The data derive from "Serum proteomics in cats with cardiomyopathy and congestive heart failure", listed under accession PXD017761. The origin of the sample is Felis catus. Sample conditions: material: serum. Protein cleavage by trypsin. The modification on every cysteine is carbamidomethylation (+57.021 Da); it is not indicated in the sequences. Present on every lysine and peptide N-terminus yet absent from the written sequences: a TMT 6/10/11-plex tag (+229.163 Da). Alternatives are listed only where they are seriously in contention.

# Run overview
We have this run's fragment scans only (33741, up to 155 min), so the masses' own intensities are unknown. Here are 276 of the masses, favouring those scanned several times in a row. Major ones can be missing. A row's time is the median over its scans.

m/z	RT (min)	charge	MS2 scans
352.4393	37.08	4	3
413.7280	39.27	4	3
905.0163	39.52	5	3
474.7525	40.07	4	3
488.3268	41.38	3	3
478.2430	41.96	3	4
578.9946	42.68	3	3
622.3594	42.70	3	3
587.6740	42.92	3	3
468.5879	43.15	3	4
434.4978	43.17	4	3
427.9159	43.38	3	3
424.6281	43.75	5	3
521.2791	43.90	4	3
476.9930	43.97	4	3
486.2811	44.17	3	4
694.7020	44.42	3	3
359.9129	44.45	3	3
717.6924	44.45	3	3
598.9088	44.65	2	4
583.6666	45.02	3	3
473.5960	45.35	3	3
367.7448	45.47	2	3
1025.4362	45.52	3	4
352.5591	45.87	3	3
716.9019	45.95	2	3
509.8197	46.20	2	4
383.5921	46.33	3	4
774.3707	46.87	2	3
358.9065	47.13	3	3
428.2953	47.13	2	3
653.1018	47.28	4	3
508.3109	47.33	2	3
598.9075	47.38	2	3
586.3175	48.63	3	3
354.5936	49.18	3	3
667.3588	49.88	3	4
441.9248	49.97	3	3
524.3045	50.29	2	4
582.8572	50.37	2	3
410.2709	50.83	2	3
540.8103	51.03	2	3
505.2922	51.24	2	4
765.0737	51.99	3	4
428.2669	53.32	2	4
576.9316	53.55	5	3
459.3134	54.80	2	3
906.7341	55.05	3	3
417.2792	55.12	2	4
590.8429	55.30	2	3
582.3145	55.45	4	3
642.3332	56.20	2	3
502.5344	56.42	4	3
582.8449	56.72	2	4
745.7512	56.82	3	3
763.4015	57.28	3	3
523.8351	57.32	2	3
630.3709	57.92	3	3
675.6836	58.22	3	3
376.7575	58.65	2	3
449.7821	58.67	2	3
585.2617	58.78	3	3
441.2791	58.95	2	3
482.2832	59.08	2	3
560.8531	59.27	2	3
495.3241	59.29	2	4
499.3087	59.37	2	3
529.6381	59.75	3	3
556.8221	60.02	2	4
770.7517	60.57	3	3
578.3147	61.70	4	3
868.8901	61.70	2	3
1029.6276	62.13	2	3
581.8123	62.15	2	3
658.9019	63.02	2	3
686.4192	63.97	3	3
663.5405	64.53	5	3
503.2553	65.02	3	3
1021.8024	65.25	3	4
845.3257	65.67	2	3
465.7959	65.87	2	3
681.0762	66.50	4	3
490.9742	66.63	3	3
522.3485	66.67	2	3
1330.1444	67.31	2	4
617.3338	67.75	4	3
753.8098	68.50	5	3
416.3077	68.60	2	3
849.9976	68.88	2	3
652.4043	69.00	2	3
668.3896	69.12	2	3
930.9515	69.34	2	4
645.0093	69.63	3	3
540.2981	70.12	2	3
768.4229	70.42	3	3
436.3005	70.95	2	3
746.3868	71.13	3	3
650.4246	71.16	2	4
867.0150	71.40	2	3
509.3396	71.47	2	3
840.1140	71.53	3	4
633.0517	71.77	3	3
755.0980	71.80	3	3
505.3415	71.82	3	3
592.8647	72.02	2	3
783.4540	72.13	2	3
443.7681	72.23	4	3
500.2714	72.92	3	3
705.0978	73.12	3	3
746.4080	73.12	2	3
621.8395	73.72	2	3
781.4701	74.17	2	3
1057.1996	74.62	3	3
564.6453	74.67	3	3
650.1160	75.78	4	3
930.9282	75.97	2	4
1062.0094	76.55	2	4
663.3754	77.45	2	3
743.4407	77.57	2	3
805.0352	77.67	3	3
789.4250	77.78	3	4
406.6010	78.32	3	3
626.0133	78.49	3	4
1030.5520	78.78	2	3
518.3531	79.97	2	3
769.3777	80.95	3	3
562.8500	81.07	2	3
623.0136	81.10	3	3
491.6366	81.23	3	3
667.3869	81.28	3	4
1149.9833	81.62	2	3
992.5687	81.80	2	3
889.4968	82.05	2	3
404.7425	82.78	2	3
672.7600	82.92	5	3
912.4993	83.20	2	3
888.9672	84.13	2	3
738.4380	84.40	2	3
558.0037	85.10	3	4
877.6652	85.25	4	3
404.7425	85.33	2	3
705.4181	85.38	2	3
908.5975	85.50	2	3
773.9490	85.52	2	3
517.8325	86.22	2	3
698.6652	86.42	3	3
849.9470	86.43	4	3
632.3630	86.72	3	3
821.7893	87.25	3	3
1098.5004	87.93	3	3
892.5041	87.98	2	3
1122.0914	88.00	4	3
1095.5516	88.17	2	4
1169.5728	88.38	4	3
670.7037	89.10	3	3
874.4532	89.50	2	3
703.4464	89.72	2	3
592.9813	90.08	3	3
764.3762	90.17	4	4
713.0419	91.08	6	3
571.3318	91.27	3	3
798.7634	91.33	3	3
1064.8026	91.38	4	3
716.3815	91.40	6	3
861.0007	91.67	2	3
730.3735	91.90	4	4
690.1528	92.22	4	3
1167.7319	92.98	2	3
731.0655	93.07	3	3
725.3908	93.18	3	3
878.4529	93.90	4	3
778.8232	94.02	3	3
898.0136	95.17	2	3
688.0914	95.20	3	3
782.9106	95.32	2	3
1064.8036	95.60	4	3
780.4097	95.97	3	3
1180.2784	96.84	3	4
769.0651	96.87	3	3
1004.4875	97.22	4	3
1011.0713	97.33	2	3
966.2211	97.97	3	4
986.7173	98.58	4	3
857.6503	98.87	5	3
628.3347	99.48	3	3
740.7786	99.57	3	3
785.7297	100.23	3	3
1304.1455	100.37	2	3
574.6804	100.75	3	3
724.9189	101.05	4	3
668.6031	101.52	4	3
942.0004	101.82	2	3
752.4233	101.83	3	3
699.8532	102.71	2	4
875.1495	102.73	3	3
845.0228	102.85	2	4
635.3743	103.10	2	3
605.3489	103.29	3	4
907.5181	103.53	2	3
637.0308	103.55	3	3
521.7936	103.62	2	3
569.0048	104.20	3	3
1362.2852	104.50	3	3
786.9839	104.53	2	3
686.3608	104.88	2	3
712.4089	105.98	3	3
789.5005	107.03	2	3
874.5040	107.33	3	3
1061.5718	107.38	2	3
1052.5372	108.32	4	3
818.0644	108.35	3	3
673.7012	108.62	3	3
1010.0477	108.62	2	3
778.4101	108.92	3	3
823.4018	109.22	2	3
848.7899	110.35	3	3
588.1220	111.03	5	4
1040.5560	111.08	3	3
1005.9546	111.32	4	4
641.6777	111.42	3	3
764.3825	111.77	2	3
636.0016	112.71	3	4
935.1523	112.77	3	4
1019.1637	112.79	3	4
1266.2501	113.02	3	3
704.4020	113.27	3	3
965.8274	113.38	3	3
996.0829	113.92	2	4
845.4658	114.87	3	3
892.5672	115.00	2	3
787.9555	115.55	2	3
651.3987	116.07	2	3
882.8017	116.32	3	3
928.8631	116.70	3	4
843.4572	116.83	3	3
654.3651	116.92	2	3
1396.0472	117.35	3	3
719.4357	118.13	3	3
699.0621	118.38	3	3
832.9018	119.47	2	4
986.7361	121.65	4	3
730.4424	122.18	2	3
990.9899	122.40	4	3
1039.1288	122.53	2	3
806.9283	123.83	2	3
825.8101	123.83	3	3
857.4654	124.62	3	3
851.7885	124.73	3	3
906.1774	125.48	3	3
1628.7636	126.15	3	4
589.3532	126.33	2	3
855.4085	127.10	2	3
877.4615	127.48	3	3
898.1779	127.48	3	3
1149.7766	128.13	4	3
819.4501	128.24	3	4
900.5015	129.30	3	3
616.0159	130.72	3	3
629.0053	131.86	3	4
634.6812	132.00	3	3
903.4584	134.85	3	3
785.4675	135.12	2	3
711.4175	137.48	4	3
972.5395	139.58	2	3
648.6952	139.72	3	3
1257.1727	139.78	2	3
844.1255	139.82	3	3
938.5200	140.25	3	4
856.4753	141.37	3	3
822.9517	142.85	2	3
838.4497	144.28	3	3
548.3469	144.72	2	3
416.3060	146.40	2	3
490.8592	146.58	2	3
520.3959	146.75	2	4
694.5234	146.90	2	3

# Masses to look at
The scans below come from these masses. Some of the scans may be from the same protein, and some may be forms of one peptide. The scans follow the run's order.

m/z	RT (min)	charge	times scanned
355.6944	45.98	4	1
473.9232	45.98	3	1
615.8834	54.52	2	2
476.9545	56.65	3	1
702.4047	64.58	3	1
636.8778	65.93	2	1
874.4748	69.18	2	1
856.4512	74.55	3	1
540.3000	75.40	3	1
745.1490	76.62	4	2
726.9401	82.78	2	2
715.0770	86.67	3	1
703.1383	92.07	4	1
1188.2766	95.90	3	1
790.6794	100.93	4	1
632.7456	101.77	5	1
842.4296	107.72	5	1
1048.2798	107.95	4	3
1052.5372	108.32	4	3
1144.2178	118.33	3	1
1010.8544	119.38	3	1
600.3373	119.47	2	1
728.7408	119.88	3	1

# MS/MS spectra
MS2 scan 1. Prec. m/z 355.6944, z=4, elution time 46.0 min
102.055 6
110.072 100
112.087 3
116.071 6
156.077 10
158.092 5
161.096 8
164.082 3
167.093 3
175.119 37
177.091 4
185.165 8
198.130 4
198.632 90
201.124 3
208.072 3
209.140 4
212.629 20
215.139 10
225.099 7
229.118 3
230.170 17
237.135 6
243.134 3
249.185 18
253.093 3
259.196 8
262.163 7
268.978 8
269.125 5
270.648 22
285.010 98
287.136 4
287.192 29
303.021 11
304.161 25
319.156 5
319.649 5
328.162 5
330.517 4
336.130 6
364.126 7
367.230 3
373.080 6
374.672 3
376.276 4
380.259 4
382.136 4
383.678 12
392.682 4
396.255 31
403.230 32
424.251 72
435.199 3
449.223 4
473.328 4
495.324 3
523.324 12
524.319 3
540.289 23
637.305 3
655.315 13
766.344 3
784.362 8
Assigned peaks:
m/z 175.119: y1
m/z 304.161: y2
m/z 403.230: y3
m/z 540.289: y4
m/z 270.648: y4++
m/z 655.315: y5
m/z 328.162: y5++
m/z 784.362: y6
m/z 392.682: y6++
m/z 449.223: y7++
m/z 287.192: b1
m/z 424.251: b2
m/z 212.629: b2++
m/z 523.324: b3
m/z 262.163: b3++
m/z 158.092: y1-NH3
m/z 287.136: y2-NH3
m/z 637.305: y5-H2O
m/z 319.156: y5-H2O++
m/z 319.649: y5-NH3++
m/z 766.344: y6-H2O
m/z 383.678: y6-H2O++
m/z 259.196: a1
m/z 396.255: a2
m/z 495.324: a3
m/z 201.124: int. VE-CO
m/z 209.140: int. HV-CO
m/z 215.139: int. LE-CO
m/z 225.099: int. N(deam)H-CO
m/z 229.118: int. VE
m/z 237.135: int. HV
m/z 243.134: int. LE
m/z 253.093: int. N(deam)H
m/z 364.126: int. EN(deam)H-H2O
m/z 382.136: int. EN(deam)H
m/z 102.055: E immonium
m/z 110.072: H immonium
m/z 112.087: R-NH3 immonium
m/z 230.170: whole tag
Possible identities: {"GHVLEN(deam)HVER": "confident, 99%"}

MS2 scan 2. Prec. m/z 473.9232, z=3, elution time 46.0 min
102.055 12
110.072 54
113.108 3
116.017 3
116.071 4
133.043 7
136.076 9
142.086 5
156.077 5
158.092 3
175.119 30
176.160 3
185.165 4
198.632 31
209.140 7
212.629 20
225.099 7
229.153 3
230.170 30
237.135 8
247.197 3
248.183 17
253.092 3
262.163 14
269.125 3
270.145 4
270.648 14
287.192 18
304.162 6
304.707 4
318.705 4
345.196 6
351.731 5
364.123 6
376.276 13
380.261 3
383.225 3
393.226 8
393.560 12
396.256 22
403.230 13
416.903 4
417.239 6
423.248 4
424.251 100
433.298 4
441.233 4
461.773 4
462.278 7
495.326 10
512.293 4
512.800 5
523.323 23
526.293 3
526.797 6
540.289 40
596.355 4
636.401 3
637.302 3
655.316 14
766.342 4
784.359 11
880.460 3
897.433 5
The same neutral mass as scan 1, at another charge and at about the same time. Shared peaks include that scan's b3++, y1, y2, y3, y4, y4++, y5 and y6.
Assigned peaks:
m/z 175.119: y1
m/z 304.162: y2
m/z 403.230: y3
m/z 540.289: y4
m/z 270.648: y4++
m/z 655.316: y5
m/z 784.359: y6
m/z 287.192: b1
m/z 424.251: b2
m/z 212.629: b2++
m/z 523.323: b3
m/z 262.163: b3++
m/z 636.401: b4
m/z 318.705: b4++
m/z 383.225: b5++
m/z 158.092: y1-NH3
m/z 637.302: y5-H2O
m/z 766.342: y6-H2O
m/z 396.256: a2
m/z 495.326: a3
m/z 209.140: int. HV-CO
m/z 225.099: int. N(deam)H-CO
m/z 237.135: int. HV
m/z 253.092: int. N(deam)H
m/z 102.055: E immonium
m/z 110.072: H immonium
m/z 230.170: whole tag
Possible identities: {"GHVLEN(deam)HVER": "confident, 99%"}

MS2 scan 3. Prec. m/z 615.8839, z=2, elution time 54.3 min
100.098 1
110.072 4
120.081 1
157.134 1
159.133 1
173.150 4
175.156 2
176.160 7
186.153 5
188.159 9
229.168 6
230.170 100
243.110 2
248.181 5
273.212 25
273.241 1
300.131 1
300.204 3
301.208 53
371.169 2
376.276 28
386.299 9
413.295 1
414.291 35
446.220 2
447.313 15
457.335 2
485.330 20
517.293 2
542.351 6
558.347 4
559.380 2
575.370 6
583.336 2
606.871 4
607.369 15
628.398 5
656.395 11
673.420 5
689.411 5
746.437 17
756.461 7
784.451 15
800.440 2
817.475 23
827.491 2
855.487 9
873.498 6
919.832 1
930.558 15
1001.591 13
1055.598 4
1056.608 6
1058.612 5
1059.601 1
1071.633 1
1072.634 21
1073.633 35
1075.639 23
Assigned peaks:
m/z 376.276: y1
m/z 447.313: y2
m/z 575.370: y3
m/z 689.411: y5
m/z 817.475: y7
m/z 930.558: y8
m/z 301.208: b1
m/z 414.291: b2
m/z 542.351: b4
m/z 656.395: b6
m/z 784.451: b7
m/z 855.487: b8
m/z 558.347: y3-NH3
m/z 800.440: y7-NH3
m/z 273.212: a1
m/z 386.299: a2
m/z 628.398: a6
m/z 756.461: a7
m/z 827.491: a8
m/z 607.369: precursor-NH3++
m/z 243.110: int. GGQ
m/z 230.170: whole tag
Possible identities: {"ALGAGGQAK": "doubtful, 35%", "LAGAGGQAK": "doubtful, 30%", "LAAGGGQAK": "doubtful, 5%", "none of these": "doubtful, 30%"}

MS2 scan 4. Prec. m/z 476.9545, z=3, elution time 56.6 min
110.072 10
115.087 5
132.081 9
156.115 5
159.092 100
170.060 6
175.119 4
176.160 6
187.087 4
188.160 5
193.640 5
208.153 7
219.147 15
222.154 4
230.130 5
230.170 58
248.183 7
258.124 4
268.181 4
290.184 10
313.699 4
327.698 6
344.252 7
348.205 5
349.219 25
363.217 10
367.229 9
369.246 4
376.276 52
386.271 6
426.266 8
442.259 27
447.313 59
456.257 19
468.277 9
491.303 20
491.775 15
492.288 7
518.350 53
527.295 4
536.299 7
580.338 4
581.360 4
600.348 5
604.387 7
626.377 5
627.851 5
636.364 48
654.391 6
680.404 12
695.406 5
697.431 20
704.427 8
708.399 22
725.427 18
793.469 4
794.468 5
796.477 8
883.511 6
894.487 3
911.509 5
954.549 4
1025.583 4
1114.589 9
Assigned peaks:
m/z 376.276: y1
m/z 447.313: y2
m/z 518.350: y3
m/z 704.427: y4
m/z 386.271: b1
m/z 193.640: b1++
m/z 654.391: b5
m/z 327.698: b5++
m/z 725.427: b6
m/z 363.217: b6++
m/z 911.509: b7
m/z 456.257: b7++
m/z 491.775: b8++
m/z 527.295: b9++
m/z 426.266: b2-NH3
m/z 580.338: b4-NH3
m/z 290.184: b4-H2O++
m/z 708.399: b6-NH3
m/z 894.487: b7-NH3
m/z 697.431: a6
m/z 883.511: a7
m/z 230.130: int. AW-CO
m/z 258.124: int. AW
m/z 159.092: W immonium
m/z 230.170: whole tag
Possible identities: {"RGPGGAWAAK": "confident, 99%"}

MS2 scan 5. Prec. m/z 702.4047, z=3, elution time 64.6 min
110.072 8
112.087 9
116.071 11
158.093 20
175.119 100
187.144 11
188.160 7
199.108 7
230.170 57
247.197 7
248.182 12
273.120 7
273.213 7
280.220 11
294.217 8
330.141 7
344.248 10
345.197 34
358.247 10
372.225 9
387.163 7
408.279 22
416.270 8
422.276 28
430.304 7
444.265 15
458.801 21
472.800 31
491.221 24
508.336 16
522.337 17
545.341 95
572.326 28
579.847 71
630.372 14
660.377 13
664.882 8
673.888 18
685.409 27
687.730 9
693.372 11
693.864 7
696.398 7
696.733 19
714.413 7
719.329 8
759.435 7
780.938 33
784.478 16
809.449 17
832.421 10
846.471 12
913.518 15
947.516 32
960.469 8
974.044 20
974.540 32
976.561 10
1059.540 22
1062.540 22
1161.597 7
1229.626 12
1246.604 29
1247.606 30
Assigned peaks:
m/z 175.119: y1
m/z 545.341: y5
m/z 759.435: y7
m/z 846.471: y8
m/z 947.516: y9
m/z 1062.540: y10
m/z 294.217: b1++
m/z 358.247: b2++
m/z 422.276: b3++
m/z 472.800: b4++
m/z 522.337: b5++
m/z 579.847: b6++
m/z 630.372: b7++
m/z 673.888: b8++
m/z 780.938: b10++
m/z 809.449: b11++
m/z 158.093: y1-NH3
m/z 372.225: y3-NH3
m/z 664.882: b8-H2O++
m/z 714.413: b9-H2O++
m/z 696.398: precursor-H2O+++
m/z 696.733: precursor-NH3+++
m/z 112.087: R-NH3 immonium
m/z 230.170: whole tag
Possible identities: {"KQQTVDTSVDGVTIR": "confident, 99%"}

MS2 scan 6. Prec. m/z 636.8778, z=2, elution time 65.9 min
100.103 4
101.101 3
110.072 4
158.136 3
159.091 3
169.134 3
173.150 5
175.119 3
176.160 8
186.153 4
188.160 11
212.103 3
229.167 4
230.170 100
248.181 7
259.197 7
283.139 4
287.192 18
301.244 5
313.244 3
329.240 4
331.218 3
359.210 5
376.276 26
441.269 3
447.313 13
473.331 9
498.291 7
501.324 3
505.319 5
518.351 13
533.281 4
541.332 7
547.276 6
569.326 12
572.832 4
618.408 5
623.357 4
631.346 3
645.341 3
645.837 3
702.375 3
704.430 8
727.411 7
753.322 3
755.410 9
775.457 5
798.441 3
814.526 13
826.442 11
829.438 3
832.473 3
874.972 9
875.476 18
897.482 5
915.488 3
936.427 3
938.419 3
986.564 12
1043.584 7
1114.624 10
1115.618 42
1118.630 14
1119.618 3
Against scan 4, the neutral mass is about 156.10 Da lighter. Shared peaks include that scan's y1, y2, y3 and y4. Shifted by that mass: that scan's b5 to 498.291 (b4 here), b6 to 569.326 (b5 here), b7 to 755.410 (b6 here).
Assigned peaks:
m/z 376.276: y1
m/z 447.313: y2
m/z 518.351: y3
m/z 704.430: y4
m/z 986.564: y8
m/z 287.192: b1
m/z 441.269: b3
m/z 498.291: b4
m/z 569.326: b5
m/z 755.410: b6
m/z 826.442: b7
m/z 897.482: b8
m/z 501.324: y3-NH3
m/z 259.197: a1
m/z 541.332: a5
m/z 727.411: a6
m/z 212.103: int. PGG
m/z 283.139: int. PGGA
m/z 159.091: W immonium
m/z 230.170: whole tag
Possible identities: {"GPGGAWAAK": "confident, 99%"}

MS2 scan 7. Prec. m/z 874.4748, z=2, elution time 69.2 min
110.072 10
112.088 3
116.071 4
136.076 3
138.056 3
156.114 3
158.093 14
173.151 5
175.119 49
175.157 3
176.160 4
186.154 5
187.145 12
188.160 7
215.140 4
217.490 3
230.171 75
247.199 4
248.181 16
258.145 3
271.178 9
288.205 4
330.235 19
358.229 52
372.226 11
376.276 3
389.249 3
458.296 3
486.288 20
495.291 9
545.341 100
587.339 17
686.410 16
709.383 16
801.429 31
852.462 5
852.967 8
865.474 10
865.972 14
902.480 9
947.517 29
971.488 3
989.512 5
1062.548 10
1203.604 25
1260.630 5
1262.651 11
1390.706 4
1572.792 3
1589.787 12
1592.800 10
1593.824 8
Relative to scan 5, the neutral mass is about 357.26 Da lighter. Recurring here: scan 5's y1, y5, y9 and y10.
Assigned peaks:
m/z 175.119: y1
m/z 288.205: y2
m/z 389.249: y3
m/z 545.341: y5
m/z 947.517: y9
m/z 1062.548: y10
m/z 1262.651: y12
m/z 1390.706: y13
m/z 358.229: b1
m/z 486.288: b2
m/z 587.339: b3
m/z 686.410: b4
m/z 801.429: b5
m/z 902.480: b6
m/z 989.512: b7
m/z 1203.604: b9
m/z 1260.630: b10
m/z 158.093: y1-NH3
m/z 271.178: y2-NH3
m/z 372.226: y3-NH3
m/z 971.488: b7-H2O
m/z 330.235: a1
m/z 458.296: a2
m/z 865.474: precursor-H2O++
m/z 865.972: precursor-NH3++
m/z 187.145: int. TI-CO
m/z 215.140: int. TI
m/z 258.145: int. GVT
m/z 112.088: R-NH3 immonium
m/z 230.171: whole tag
Possible identities: {"QQTVDTSVDGVTIR": "confident, 99%"}

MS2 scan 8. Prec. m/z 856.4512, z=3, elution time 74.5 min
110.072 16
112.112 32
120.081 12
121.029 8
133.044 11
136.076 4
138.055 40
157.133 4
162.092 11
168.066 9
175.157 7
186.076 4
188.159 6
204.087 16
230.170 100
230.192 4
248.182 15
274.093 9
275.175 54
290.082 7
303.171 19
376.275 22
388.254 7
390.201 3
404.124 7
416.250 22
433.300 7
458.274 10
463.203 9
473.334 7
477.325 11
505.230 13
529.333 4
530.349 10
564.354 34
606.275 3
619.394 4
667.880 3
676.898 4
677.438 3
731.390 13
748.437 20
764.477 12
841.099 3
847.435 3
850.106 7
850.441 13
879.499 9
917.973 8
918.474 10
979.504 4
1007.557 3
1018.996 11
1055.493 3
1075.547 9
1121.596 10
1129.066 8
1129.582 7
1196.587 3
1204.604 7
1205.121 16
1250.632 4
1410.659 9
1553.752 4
Assigned peaks:
m/z 376.275: y1
m/z 477.325: y2
m/z 564.354: y3
m/z 748.437: y5
m/z 917.973: y14++
m/z 1018.996: y16++
m/z 1075.547: y17++
m/z 416.250: b1
m/z 529.333: b2
m/z 731.390: b4
m/z 979.504: b6
m/z 388.254: a1
m/z 850.106: precursor-NH3+++
m/z 110.072: H immonium
m/z 120.081: F immonium
m/z 133.044: C(cam) immonium
m/z 230.170: whole tag
m/z 850.441: precursor-NH3+++ 13C
m/z 918.474: y14++ 13C
Possible identities: {"WLSDTFTCNVAHRPSSTK via the M+2 peak": "fairly confident, 90%"}

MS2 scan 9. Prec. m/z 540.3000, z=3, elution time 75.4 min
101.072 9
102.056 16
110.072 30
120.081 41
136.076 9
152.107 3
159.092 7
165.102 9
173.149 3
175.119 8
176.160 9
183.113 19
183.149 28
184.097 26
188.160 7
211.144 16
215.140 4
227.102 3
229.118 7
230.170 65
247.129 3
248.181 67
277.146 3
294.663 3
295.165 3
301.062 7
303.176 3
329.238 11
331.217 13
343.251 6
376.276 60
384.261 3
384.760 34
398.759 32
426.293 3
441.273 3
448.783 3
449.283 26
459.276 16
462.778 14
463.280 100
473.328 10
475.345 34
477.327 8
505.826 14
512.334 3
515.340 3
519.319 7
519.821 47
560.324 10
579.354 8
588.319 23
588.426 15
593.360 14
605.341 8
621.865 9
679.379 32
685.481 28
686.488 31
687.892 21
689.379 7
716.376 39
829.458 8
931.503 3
Assigned peaks:
m/z 175.119: y1
m/z 331.217: y2
m/z 459.276: y4
m/z 588.319: y5
m/z 294.663: y5++
m/z 343.251: b1
m/z 102.056: E immonium
m/z 230.170: whole tag
m/z 295.165: y5++ 13C
Possible identities: {"LSRSLDEEAGRR via the M+1 peak": "doubtful, 25%", "none of these": "leaning, 75%"}

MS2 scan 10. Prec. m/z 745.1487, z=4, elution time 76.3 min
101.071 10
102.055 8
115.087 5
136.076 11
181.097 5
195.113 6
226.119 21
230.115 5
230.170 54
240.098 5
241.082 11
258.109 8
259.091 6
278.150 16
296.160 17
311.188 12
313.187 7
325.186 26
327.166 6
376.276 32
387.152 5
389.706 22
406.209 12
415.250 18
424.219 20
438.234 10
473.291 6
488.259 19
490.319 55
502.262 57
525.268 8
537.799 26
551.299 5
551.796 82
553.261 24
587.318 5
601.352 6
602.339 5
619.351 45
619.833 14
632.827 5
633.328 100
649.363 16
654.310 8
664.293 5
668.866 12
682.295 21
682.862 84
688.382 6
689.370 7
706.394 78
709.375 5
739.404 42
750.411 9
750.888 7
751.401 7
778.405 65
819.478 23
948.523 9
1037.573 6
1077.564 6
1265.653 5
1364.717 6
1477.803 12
Assigned peaks:
m/z 376.276: y1
m/z 490.319: y2
m/z 706.394: y4
m/z 819.478: y5
m/z 948.523: y6
m/z 1077.564: y7
m/z 750.888: y11++
m/z 415.250: b2
m/z 649.363: b4
m/z 325.186: b4++
m/z 778.405: b5
m/z 389.706: b5++
m/z 438.234: b6++
m/z 502.262: b7++
m/z 551.796: b8++
m/z 1265.653: b9
m/z 633.328: b9++
m/z 1364.717: b10
m/z 682.862: b10++
m/z 1477.803: b11
m/z 739.404: b11++
m/z 473.291: y2-NH3
m/z 601.352: y3-H2O
m/z 602.339: y3-NH3
m/z 688.382: y4-H2O
m/z 689.370: y4-NH3
m/z 750.411: a5
m/z 195.113: int. PP
m/z 226.119: int. QP
m/z 230.115: int. TQ
m/z 240.098: int. QE-H2O
m/z 241.082: int. EE-H2O
m/z 258.109: int. QE
m/z 259.091: int. EE
m/z 278.150: int. PPT-H2O
m/z 296.160: int. PPT
m/z 327.166: int. PTQ
m/z 387.152: int. QEE
m/z 424.219: int. PPTQ
m/z 553.261: int. PPTQE
m/z 587.318: int. PQVYV
m/z 101.071: Q immonium
m/z 102.055: E immonium
m/z 136.076: Y immonium
m/z 230.170: whole tag
Possible identities: {"GQPHEPQVYVLPPTQEELSENK": "confident, 99%"}

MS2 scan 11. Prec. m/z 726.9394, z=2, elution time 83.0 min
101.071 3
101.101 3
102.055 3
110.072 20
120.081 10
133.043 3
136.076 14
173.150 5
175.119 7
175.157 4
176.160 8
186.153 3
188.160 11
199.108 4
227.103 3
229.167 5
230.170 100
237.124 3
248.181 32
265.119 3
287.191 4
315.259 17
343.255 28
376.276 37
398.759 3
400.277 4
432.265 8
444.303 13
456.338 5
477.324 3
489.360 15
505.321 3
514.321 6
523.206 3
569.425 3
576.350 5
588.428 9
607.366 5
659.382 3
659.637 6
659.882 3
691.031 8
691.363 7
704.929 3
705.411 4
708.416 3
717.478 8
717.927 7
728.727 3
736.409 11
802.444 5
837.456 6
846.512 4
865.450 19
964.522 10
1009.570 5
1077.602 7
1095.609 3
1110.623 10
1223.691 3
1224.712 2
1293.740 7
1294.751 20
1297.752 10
Assigned peaks:
m/z 376.276: y1
m/z 489.360: y2
m/z 588.428: y3
m/z 717.478: y4
m/z 846.512: y5
m/z 1009.570: y6
m/z 1110.623: y7
m/z 343.255: b1
m/z 444.303: b2
m/z 607.366: b3
m/z 736.409: b4
m/z 865.450: b5
m/z 964.522: b6
m/z 1077.602: b7
m/z 315.259: a1
m/z 708.416: a4
m/z 837.456: a5
m/z 523.206: int. TYEE
m/z 102.055: E immonium
m/z 136.076: Y immonium
m/z 230.170: whole tag
Possible identities: {"LTYEEVLK": "confident, 99%"}

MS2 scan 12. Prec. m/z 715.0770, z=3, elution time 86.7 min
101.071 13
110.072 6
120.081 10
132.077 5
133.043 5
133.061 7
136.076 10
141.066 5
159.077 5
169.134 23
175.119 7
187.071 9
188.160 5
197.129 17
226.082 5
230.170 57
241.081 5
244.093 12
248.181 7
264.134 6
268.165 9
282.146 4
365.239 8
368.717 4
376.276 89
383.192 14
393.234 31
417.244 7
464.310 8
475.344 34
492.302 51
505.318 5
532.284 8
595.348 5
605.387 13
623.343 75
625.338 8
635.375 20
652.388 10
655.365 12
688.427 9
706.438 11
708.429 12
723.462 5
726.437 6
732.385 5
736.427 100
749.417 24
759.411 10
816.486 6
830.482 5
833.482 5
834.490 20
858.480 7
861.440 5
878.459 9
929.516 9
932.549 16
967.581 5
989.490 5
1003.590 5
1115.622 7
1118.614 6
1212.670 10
Assigned peaks:
m/z 175.119: y1
m/z 532.284: y5
m/z 759.411: y7
m/z 858.480: y8
m/z 929.516: y9
m/z 1212.670: y12
m/z 655.365: y13++
m/z 393.234: b1
m/z 492.302: b2
m/z 605.387: b3
m/z 706.438: b4
m/z 834.490: b5
m/z 1115.622: b8
m/z 688.427: b4-H2O
m/z 816.486: b5-H2O
m/z 365.239: a1
m/z 464.310: a2
m/z 264.134: int. PPS-H2O
m/z 282.146: int. PPS
m/z 101.071: Q immonium
m/z 136.076: Y immonium
m/z 230.170: whole tag
Possible identities: {"YVLTQPPSVAVNLGQTAR": "confident, 99%"}

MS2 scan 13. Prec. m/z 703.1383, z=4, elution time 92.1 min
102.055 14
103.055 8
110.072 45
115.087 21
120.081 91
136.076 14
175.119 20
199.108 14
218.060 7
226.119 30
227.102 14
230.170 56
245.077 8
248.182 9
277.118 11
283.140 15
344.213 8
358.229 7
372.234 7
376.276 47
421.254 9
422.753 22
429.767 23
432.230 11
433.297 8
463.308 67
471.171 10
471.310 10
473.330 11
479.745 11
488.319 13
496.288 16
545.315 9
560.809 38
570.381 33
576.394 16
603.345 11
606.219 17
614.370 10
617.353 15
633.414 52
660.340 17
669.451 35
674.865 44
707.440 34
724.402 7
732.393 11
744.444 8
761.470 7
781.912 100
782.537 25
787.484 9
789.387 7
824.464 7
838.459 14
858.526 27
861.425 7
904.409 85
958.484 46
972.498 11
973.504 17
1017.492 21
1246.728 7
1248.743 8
Assigned peaks:
m/z 376.276: y1
m/z 463.308: y2
m/z 576.394: y3
m/z 633.414: y4
m/z 761.470: y5
m/z 858.526: y6
m/z 429.767: y6++
m/z 358.229: b1
m/z 471.310: b2
m/z 570.381: b3
m/z 707.440: b4
m/z 422.753: b5++
m/z 496.288: b6++
m/z 560.809: b7++
m/z 617.353: b8++
m/z 674.865: b9++
m/z 724.402: b10++
m/z 781.912: b11++
m/z 838.459: b12++
m/z 744.444: y5-NH3
m/z 372.234: y5-H2O++
m/z 421.254: y6-NH3++
m/z 199.108: int. EP-CO
m/z 226.119: int. PQ
m/z 227.102: int. EP
m/z 277.118: int. FE
m/z 283.140: int. PQG
m/z 102.055: E immonium
m/z 110.072: H immonium
m/z 120.081: F immonium
m/z 230.170: whole tag
Possible identities: {"QLVHHFEIDVDIFEPQGISK": "confident, 99%"}

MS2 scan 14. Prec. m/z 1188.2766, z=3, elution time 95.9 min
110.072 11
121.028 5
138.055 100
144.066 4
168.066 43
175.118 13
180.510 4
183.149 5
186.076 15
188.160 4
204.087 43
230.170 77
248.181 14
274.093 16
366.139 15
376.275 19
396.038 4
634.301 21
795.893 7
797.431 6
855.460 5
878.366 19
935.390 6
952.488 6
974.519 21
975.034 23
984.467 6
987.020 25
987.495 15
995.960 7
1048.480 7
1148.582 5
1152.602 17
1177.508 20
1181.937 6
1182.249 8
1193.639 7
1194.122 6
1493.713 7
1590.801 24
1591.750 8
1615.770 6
Assigned peaks:
m/z 175.118: y1
m/z 855.460: y7
m/z 952.488: y8
m/z 1152.602: y10
m/z 1493.713: y13
m/z 1590.801: y14
m/z 795.893: y14++
m/z 974.519: y15++
m/z 1193.639: y19++
m/z 634.301: b4
m/z 878.366: b6
m/z 935.390: b7
m/z 1048.480: b8
m/z 1177.508: b9
m/z 1615.770: b13
m/z 987.020: b14++
m/z 1148.582: b17++
m/z 1182.249: precursor-H2O+++
m/z 110.072: H immonium
Possible identities: {"GMTDEDGLEPIIDKPPEDSLPLEMLGHR": "fairly confident, 90%"}

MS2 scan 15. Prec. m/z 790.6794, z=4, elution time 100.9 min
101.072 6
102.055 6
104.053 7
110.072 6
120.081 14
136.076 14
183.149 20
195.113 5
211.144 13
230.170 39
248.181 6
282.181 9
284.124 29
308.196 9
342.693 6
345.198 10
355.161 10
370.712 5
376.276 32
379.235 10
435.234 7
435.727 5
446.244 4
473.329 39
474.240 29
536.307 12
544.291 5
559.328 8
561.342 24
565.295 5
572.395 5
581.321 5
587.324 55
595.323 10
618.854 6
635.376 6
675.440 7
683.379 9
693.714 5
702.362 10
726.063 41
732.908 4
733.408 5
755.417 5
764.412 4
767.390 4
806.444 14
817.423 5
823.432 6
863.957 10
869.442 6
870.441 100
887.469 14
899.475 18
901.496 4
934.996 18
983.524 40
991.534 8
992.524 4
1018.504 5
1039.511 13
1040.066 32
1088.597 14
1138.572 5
Assigned peaks: none made
Possible identities: no peptide assigned

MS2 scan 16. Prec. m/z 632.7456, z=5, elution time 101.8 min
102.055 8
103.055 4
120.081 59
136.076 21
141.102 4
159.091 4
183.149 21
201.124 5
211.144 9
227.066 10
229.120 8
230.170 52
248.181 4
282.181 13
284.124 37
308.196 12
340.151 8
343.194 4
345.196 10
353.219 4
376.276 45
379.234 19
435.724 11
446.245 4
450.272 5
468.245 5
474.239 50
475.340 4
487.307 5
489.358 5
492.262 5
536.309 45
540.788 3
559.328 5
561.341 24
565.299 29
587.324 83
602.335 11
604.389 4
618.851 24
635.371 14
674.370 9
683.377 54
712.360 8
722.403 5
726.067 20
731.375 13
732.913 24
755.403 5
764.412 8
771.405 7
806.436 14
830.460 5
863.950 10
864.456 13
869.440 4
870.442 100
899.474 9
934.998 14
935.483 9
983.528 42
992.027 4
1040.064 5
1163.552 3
Assigned peaks: none made
Possible identities: no confident match

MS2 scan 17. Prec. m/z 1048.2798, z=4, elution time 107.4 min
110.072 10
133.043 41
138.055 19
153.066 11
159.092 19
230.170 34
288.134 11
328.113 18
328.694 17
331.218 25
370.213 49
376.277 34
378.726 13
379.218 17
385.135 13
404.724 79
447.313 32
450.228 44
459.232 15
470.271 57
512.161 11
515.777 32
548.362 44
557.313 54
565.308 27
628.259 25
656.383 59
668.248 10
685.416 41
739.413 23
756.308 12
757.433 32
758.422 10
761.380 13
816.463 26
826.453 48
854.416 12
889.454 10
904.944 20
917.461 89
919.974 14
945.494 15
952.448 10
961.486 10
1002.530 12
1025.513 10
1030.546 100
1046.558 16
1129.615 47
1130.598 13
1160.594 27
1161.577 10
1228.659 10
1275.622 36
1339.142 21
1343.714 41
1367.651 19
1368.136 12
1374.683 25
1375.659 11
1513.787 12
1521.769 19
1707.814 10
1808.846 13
Assigned peaks:
m/z 376.277: y1
m/z 447.313: y2
m/z 548.362: y3
m/z 685.416: y4
m/z 816.463: y5
m/z 945.494: y6
m/z 1046.558: y7
m/z 1160.594: y8
m/z 1275.622: y9
m/z 1374.683: y10
m/z 1521.769: y11
m/z 761.380: y11++
m/z 1707.814: y12
m/z 854.416: y12++
m/z 904.944: y13++
m/z 961.486: y14++
m/z 1025.513: y15++
m/z 1339.142: y21++
m/z 1367.651: y22++
m/z 331.218: b1
m/z 557.313: b3
m/z 656.383: b4
m/z 757.433: b5
m/z 917.461: b6
m/z 1030.546: b7
m/z 1129.615: b8
m/z 1343.714: b10
m/z 739.413: b5-H2O
m/z 288.134: int. TW
m/z 328.113: int. PDD
m/z 385.135: int. GPDD
m/z 628.259: int. PDDSNV
m/z 110.072: H immonium
m/z 133.043: C(cam) immonium
m/z 159.092: W immonium
m/z 230.170: whole tag
Possible identities: {"TPEVTCLVVDLGPDDSNVQITWFVDNTEMHTAK": "confident, 99%"}

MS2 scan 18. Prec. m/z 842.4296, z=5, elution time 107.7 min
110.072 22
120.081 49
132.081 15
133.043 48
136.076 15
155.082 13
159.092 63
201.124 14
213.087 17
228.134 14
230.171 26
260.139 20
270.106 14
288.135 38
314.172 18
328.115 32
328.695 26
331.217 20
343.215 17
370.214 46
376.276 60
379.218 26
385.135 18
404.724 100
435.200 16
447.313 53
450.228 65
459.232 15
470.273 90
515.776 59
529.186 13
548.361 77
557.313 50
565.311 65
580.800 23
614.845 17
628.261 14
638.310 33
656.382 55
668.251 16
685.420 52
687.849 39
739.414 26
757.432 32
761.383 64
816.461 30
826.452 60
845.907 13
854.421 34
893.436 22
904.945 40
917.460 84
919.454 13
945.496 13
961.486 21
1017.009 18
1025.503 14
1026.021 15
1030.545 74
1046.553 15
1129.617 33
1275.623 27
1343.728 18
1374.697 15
Assigned peaks:
m/z 376.276: y1
m/z 447.313: y2
m/z 548.361: y3
m/z 685.420: y4
m/z 343.215: y4++
m/z 816.461: y5
m/z 945.496: y6
m/z 1046.553: y7
m/z 580.800: y8++
m/z 1275.623: y9
m/z 638.310: y9++
m/z 1374.697: y10
m/z 687.849: y10++
m/z 761.383: y11++
m/z 854.421: y12++
m/z 904.945: y13++
m/z 961.486: y14++
m/z 331.217: b1
m/z 557.313: b3
m/z 656.382: b4
m/z 757.432: b5
m/z 917.460: b6
m/z 1030.545: b7
m/z 1129.617: b8
m/z 845.907: y12-NH3++
m/z 1017.009: y15-NH3++
m/z 739.414: b5-H2O
m/z 201.124: int. VT
m/z 228.134: int. VQ
m/z 260.139: int. TW-CO
m/z 288.135: int. TW
m/z 314.172: int. VVD
m/z 435.200: int. TWF
m/z 110.072: H immonium
m/z 120.081: F immonium
m/z 133.043: C(cam) immonium
m/z 159.092: W immonium
m/z 230.171: whole tag
Possible identities: {"TPEVTCLVVDLGP(ox)DDSNVQITWFVDNTEMHTAK via the M+2 peak": "fairly confident, 90%"}

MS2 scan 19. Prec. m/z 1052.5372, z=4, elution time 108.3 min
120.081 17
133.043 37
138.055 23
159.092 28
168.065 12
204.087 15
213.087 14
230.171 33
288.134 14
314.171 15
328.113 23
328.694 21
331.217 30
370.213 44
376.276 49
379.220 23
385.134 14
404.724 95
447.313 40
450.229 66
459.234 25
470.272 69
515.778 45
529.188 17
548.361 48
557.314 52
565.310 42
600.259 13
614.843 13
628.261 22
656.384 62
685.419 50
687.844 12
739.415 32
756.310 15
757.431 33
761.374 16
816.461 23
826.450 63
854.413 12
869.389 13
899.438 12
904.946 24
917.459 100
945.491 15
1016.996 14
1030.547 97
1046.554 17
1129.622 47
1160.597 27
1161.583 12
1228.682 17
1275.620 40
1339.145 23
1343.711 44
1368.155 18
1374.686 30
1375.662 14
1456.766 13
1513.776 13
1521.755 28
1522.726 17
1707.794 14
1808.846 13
Assigned peaks:
m/z 376.276: y1
m/z 447.313: y2
m/z 548.361: y3
m/z 685.419: y4
m/z 816.461: y5
m/z 945.491: y6
m/z 1046.554: y7
m/z 1160.597: y8
m/z 1275.620: y9
m/z 1374.686: y10
m/z 687.844: y10++
m/z 1521.755: y11
m/z 761.374: y11++
m/z 854.413: y12++
m/z 904.946: y13++
m/z 1375.662: y22++
m/z 331.217: b1
m/z 557.314: b3
m/z 656.384: b4
m/z 757.431: b5
m/z 917.459: b6
m/z 1030.547: b7
m/z 1129.622: b8
m/z 1228.682: b9
m/z 1343.711: b10
m/z 1016.996: y15-NH3++
m/z 739.415: b5-H2O
m/z 899.438: b6-H2O
m/z 288.134: int. TW
m/z 314.171: int. VVD
m/z 120.081: F immonium
m/z 133.043: C(cam) immonium
m/z 159.092: W immonium
m/z 230.171: whole tag
Possible identities: {"TPEVTCLVVDLGP(ox)DDSNVQITWFVDNTEMHTAK via the M+1 peak": "fairly confident, 90%"}

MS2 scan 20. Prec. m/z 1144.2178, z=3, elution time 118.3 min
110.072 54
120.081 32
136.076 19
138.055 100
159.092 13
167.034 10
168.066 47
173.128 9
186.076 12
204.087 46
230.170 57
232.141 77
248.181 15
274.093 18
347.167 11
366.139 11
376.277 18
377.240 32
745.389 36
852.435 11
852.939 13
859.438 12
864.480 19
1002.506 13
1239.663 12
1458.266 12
Assigned peaks:
m/z 232.141: y2
m/z 347.167: y3
m/z 377.240: b1
m/z 864.480: b5
m/z 745.389: b11++
m/z 852.435: b13++
m/z 1002.506: b15++
m/z 110.072: H immonium
m/z 120.081: F immonium
m/z 136.076: Y immonium
m/z 159.092: W immonium
m/z 230.170: whole tag
m/z 852.939: b13++ 13C
Possible identities: {"FPLYNLGFGHNVDWNFLEVMSMENN(deam)GR": "fairly confident, 85%", "none of these": "doubtful, 15%"}

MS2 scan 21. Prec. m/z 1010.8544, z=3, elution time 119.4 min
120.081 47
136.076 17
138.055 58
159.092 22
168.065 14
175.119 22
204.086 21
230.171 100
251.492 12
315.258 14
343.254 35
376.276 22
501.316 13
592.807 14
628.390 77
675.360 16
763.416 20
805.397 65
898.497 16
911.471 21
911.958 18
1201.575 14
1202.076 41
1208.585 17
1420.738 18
Assigned peaks:
m/z 175.119: y1
m/z 675.360: y5
m/z 1208.585: y10
m/z 1420.738: y12
m/z 1201.575: y20++
m/z 343.254: b1
m/z 628.390: b4
m/z 592.807: b9++
m/z 805.397: b12++
m/z 911.471: b14++
m/z 898.497: b6-NH3
m/z 315.258: a1
m/z 120.081: F immonium
m/z 136.076: Y immonium
m/z 159.092: W immonium
m/z 230.171: whole tag
m/z 1202.076: y20++ 13C
Possible identities: {"ILGDMRPGDYFDLVLFGSEVQSWR via the M+1 peak": "fairly confident, 90%"}

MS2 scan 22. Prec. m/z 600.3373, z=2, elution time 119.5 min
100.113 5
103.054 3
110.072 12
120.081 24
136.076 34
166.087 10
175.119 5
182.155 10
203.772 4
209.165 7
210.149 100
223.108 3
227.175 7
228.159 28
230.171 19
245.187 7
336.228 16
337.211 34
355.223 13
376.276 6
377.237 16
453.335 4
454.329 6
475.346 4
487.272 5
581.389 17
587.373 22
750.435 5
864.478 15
Assigned peaks:
m/z 166.087: y1
m/z 223.108: y2
m/z 377.237: b1
m/z 587.373: b3
m/z 750.435: b4
m/z 864.478: b5
m/z 120.081: F immonium
m/z 136.076: Y immonium
m/z 230.171: whole tag
Possible identities: {"FPLYNLGF": "confident, 99%"}

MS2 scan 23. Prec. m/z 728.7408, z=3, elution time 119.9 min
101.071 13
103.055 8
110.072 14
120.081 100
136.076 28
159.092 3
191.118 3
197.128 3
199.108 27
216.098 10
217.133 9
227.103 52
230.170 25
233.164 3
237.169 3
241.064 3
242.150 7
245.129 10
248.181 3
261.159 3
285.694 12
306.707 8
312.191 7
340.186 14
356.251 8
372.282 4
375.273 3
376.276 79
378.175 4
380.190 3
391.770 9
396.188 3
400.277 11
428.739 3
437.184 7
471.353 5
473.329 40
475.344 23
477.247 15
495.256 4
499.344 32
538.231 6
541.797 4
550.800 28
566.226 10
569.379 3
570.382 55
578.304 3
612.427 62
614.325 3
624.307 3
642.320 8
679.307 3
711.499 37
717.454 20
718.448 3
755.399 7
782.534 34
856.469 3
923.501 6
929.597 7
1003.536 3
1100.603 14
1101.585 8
Assigned peaks: none made
Possible identities: none found

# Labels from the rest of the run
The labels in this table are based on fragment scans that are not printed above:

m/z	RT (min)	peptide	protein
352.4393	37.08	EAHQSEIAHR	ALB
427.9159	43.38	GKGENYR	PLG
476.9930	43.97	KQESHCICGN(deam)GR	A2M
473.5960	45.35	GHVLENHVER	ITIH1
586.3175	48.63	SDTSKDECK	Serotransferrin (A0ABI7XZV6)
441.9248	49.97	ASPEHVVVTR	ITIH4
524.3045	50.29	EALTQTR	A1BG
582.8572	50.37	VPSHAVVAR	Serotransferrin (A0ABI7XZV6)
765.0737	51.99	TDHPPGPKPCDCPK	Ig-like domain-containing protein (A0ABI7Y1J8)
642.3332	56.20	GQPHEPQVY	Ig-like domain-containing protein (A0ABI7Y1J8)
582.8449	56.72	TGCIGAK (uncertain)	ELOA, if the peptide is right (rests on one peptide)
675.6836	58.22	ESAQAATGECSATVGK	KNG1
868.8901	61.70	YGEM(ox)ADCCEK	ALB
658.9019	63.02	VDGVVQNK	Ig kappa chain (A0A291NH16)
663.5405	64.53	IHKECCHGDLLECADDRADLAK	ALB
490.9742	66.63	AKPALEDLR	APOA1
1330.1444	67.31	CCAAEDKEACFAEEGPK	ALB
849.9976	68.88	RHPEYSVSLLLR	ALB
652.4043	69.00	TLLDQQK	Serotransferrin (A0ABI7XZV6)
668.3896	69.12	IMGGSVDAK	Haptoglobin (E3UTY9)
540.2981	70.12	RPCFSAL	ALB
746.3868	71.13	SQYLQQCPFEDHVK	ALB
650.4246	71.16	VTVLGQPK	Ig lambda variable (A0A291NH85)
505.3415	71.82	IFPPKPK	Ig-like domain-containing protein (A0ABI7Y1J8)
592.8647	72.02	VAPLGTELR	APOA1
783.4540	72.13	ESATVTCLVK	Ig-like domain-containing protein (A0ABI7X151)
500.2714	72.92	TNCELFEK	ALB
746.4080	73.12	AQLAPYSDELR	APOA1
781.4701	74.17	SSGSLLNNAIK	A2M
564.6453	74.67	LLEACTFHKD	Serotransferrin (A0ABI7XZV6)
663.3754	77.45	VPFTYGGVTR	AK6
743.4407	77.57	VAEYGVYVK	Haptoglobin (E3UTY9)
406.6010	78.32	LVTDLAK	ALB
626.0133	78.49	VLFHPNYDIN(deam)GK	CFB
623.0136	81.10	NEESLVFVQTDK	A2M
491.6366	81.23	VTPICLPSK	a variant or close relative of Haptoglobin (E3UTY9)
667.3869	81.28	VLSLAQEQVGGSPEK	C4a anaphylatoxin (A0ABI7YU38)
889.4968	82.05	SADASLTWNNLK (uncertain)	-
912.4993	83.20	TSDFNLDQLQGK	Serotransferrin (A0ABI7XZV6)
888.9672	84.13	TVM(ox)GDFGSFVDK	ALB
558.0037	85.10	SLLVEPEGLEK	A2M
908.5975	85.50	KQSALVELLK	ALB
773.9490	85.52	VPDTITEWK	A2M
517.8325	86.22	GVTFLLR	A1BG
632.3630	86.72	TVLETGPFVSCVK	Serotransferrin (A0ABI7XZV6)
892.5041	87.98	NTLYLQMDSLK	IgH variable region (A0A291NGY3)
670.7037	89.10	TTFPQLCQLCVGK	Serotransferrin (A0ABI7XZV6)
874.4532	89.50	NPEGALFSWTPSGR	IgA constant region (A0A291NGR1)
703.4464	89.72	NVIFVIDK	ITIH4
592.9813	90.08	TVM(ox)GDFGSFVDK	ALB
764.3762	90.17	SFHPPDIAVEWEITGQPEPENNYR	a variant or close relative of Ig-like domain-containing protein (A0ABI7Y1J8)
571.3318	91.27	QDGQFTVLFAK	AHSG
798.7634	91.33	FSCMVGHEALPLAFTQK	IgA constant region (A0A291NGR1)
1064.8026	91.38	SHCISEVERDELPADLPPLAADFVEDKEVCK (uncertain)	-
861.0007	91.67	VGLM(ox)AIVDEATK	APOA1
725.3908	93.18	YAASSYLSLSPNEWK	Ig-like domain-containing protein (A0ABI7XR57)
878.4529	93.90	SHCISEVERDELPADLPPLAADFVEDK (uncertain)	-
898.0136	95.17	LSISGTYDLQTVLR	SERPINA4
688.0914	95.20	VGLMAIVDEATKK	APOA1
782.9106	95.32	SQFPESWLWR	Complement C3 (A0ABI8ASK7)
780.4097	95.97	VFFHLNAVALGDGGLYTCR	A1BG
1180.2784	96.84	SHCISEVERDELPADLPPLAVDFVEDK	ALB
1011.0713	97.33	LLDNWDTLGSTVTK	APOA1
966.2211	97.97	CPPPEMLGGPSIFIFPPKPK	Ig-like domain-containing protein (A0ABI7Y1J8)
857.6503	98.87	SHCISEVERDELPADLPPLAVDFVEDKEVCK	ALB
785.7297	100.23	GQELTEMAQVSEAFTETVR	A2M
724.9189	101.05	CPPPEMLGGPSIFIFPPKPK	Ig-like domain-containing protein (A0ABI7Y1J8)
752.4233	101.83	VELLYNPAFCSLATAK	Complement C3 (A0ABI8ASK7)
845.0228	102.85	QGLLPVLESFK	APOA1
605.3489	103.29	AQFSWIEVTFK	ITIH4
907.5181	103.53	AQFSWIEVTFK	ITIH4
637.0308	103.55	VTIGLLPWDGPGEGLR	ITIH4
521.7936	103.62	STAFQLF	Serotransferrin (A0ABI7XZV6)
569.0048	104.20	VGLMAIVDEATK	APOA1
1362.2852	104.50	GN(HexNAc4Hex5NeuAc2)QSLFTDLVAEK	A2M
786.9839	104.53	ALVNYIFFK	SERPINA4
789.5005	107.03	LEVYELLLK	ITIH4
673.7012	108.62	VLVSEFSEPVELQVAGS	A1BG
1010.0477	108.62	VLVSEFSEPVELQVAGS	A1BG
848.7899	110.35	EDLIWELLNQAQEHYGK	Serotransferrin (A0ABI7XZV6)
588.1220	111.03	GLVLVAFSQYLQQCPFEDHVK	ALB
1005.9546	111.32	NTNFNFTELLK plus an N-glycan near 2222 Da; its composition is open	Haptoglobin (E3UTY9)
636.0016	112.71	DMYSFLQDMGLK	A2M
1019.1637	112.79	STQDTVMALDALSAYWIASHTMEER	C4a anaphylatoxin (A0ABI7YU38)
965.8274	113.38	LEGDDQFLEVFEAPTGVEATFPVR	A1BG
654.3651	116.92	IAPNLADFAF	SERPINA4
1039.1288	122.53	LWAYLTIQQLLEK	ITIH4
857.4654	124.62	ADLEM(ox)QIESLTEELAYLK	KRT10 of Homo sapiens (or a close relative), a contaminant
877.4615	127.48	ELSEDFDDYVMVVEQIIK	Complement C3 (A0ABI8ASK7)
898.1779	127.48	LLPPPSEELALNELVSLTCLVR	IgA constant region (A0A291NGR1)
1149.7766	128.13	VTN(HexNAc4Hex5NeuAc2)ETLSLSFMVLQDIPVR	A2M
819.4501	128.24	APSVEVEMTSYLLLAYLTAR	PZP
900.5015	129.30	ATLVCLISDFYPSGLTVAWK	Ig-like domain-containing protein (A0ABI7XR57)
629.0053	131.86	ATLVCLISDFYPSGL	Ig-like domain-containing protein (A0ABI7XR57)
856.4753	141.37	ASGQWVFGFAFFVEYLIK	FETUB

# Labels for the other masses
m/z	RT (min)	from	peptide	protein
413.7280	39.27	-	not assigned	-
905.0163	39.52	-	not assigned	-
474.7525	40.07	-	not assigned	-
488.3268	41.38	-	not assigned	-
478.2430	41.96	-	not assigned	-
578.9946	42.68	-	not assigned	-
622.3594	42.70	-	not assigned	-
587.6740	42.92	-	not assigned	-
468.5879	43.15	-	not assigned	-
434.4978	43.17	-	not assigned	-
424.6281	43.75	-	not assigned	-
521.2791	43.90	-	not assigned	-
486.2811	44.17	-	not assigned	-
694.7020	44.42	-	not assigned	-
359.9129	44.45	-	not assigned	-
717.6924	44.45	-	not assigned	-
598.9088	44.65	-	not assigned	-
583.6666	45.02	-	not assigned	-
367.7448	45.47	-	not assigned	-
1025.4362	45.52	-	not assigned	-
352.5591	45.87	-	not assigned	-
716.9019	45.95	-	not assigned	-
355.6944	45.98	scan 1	GHVLEN(deam)HVER	ITIH1
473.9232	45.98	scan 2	GHVLEN(deam)HVER	ITIH1
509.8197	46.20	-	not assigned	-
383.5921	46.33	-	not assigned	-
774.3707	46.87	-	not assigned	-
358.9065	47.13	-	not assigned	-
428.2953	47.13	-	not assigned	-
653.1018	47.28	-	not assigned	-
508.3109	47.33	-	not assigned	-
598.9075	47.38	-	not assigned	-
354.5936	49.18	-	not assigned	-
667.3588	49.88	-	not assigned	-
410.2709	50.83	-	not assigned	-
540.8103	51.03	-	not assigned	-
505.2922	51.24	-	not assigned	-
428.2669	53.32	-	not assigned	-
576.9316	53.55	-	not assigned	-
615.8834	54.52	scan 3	ALGAGGQAK (only a guess)	-
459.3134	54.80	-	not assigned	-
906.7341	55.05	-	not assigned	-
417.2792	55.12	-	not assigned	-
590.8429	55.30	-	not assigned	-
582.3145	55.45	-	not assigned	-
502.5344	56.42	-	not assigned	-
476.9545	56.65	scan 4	RGPGGAWAAK	a variant or close relative of SAA
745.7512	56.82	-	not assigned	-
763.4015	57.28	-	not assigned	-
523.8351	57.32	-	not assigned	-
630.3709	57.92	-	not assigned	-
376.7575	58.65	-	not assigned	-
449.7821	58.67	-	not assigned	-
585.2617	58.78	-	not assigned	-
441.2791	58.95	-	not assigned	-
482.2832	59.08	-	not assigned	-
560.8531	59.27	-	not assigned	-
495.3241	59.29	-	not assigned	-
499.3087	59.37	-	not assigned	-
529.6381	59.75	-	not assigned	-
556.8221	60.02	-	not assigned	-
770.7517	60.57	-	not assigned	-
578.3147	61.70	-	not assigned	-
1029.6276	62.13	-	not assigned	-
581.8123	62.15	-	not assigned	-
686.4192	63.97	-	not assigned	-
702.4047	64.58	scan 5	KQQTVDTSVDGVTIR	ITIH1
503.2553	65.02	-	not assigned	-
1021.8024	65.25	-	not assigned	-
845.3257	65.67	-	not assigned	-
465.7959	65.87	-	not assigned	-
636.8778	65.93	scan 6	GPGGAWAAK	a variant or close relative of SAA
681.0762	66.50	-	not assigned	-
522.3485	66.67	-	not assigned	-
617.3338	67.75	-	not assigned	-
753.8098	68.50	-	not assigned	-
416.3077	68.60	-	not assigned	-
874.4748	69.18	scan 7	QQTVDTSVDGVTIR	ITIH1
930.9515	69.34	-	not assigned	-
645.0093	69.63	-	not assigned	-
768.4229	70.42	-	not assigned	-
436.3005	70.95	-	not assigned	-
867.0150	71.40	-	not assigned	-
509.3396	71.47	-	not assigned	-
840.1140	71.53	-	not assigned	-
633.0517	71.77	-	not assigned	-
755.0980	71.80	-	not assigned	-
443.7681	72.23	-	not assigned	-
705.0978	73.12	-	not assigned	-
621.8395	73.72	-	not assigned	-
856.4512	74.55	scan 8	WLSDTFTCNVAHRPSSTK via the M+2 peak	IgG constant region (A0A291NHE9)
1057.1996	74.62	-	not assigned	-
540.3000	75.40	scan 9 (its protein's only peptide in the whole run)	LSRSLDEEAGRR via the M+1 peak (only a guess)	EVPL, if the peptide is right (rests on one peptide)
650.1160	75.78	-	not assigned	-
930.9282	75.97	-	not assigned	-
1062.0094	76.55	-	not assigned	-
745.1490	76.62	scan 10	GQPHEPQVYVLPPTQEELSENK	IgG constant region (A0A291NHE9)
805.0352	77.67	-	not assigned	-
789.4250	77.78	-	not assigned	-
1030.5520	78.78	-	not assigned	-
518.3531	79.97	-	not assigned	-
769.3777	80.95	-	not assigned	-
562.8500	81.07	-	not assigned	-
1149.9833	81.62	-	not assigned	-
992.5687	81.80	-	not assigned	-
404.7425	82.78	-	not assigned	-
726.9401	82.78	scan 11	LTYEEVLK	ITIH1
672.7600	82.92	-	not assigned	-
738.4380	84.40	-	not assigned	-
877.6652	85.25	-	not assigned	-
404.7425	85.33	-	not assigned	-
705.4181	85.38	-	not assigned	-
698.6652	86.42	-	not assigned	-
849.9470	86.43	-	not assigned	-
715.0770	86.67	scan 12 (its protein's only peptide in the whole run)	YVLTQPPSVAVNLGQTAR	Ig lambda variable (A0A291NH87) (rests on one peptide)
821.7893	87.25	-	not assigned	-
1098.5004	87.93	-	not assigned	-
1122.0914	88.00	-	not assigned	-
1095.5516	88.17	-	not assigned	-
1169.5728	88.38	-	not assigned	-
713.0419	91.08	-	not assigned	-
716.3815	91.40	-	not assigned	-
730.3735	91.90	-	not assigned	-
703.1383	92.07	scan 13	QLVHHFEIDVDIFEPQGISK	ITIH1
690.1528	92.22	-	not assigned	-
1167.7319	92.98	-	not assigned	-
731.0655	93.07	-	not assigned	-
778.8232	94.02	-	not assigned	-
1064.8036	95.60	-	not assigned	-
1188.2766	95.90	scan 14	GMTDEDGLEPIIDKPPEDSLPLEMLGHR	ITIH1
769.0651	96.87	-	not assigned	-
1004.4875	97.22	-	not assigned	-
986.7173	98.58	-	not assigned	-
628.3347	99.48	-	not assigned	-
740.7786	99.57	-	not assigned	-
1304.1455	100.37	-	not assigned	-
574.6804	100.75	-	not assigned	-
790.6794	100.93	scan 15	not assigned	-
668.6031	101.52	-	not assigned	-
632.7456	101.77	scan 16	not assigned	-
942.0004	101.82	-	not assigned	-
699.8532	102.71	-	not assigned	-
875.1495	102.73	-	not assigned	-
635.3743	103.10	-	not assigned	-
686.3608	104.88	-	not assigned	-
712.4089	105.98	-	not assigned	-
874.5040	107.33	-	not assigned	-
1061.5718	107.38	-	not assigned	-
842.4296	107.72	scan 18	TPEVTCLVVDLGP(ox)DDSNVQITWFVDNTEMHTAK via the M+2 peak	IgG constant region (A0A291NHE9)
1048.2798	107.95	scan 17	TPEVTCLVVDLGPDDSNVQITWFVDNTEMHTAK	IgG constant region (A0A291NHE9)
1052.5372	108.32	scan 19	TPEVTCLVVDLGP(ox)DDSNVQITWFVDNTEMHTAK via the M+1 peak	IgG constant region (A0A291NHE9)
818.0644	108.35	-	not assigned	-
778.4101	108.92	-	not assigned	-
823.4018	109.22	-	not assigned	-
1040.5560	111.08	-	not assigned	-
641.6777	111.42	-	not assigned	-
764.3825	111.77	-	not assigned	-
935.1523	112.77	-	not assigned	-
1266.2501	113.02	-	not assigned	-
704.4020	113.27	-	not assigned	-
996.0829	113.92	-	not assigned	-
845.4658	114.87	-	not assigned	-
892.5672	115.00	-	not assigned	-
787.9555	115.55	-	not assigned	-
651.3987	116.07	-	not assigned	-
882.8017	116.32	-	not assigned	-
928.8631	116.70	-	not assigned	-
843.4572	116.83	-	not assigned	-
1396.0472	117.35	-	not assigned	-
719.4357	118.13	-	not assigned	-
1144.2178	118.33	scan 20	FPLYNLGFGHNVDWNFLEVMSMENN(deam)GR	ITIH1
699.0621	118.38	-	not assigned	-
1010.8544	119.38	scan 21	ILGDMRPGDYFDLVLFGSEVQSWR via the M+1 peak	ITIH1
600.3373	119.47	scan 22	FPLYNLGF	ITIH1
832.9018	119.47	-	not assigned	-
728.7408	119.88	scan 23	not assigned	-
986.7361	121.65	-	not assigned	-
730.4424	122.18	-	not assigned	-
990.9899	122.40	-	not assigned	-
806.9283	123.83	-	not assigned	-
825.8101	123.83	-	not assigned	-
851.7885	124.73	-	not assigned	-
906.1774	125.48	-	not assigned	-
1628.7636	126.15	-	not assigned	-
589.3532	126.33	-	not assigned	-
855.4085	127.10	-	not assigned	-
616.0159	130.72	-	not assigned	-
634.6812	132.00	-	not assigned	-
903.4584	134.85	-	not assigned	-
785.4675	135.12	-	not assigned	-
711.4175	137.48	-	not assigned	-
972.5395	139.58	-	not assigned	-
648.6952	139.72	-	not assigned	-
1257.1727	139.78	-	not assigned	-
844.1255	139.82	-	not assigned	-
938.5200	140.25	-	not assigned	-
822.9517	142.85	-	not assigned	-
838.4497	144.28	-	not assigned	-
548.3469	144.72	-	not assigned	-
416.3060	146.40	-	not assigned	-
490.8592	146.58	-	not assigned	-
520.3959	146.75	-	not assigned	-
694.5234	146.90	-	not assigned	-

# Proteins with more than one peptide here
- Scans 1, 2, 5, 7, 11, 13, 14, 20, 21 and 22: 9 peptides of Inter-alpha-trypsin inhibitor heavy chain H1 (ITIH1, A0ABI8AD18). These scans cover residues 39-53, 161-168, 184-203, 317-340, 427-453, 554-563 and 612-639 of its 910 residues.
- Scans 4 and 6: 2 peptides of Serum amyloid A protein (SAA, Q1T772) or of its close relatives.
- Scans 8, 10, 17, 18 and 19: 3 peptides of IgG constant region (A0A291NHE9). These scans cover residues 65-82, 131-163 and 216-237 of its 324 residues.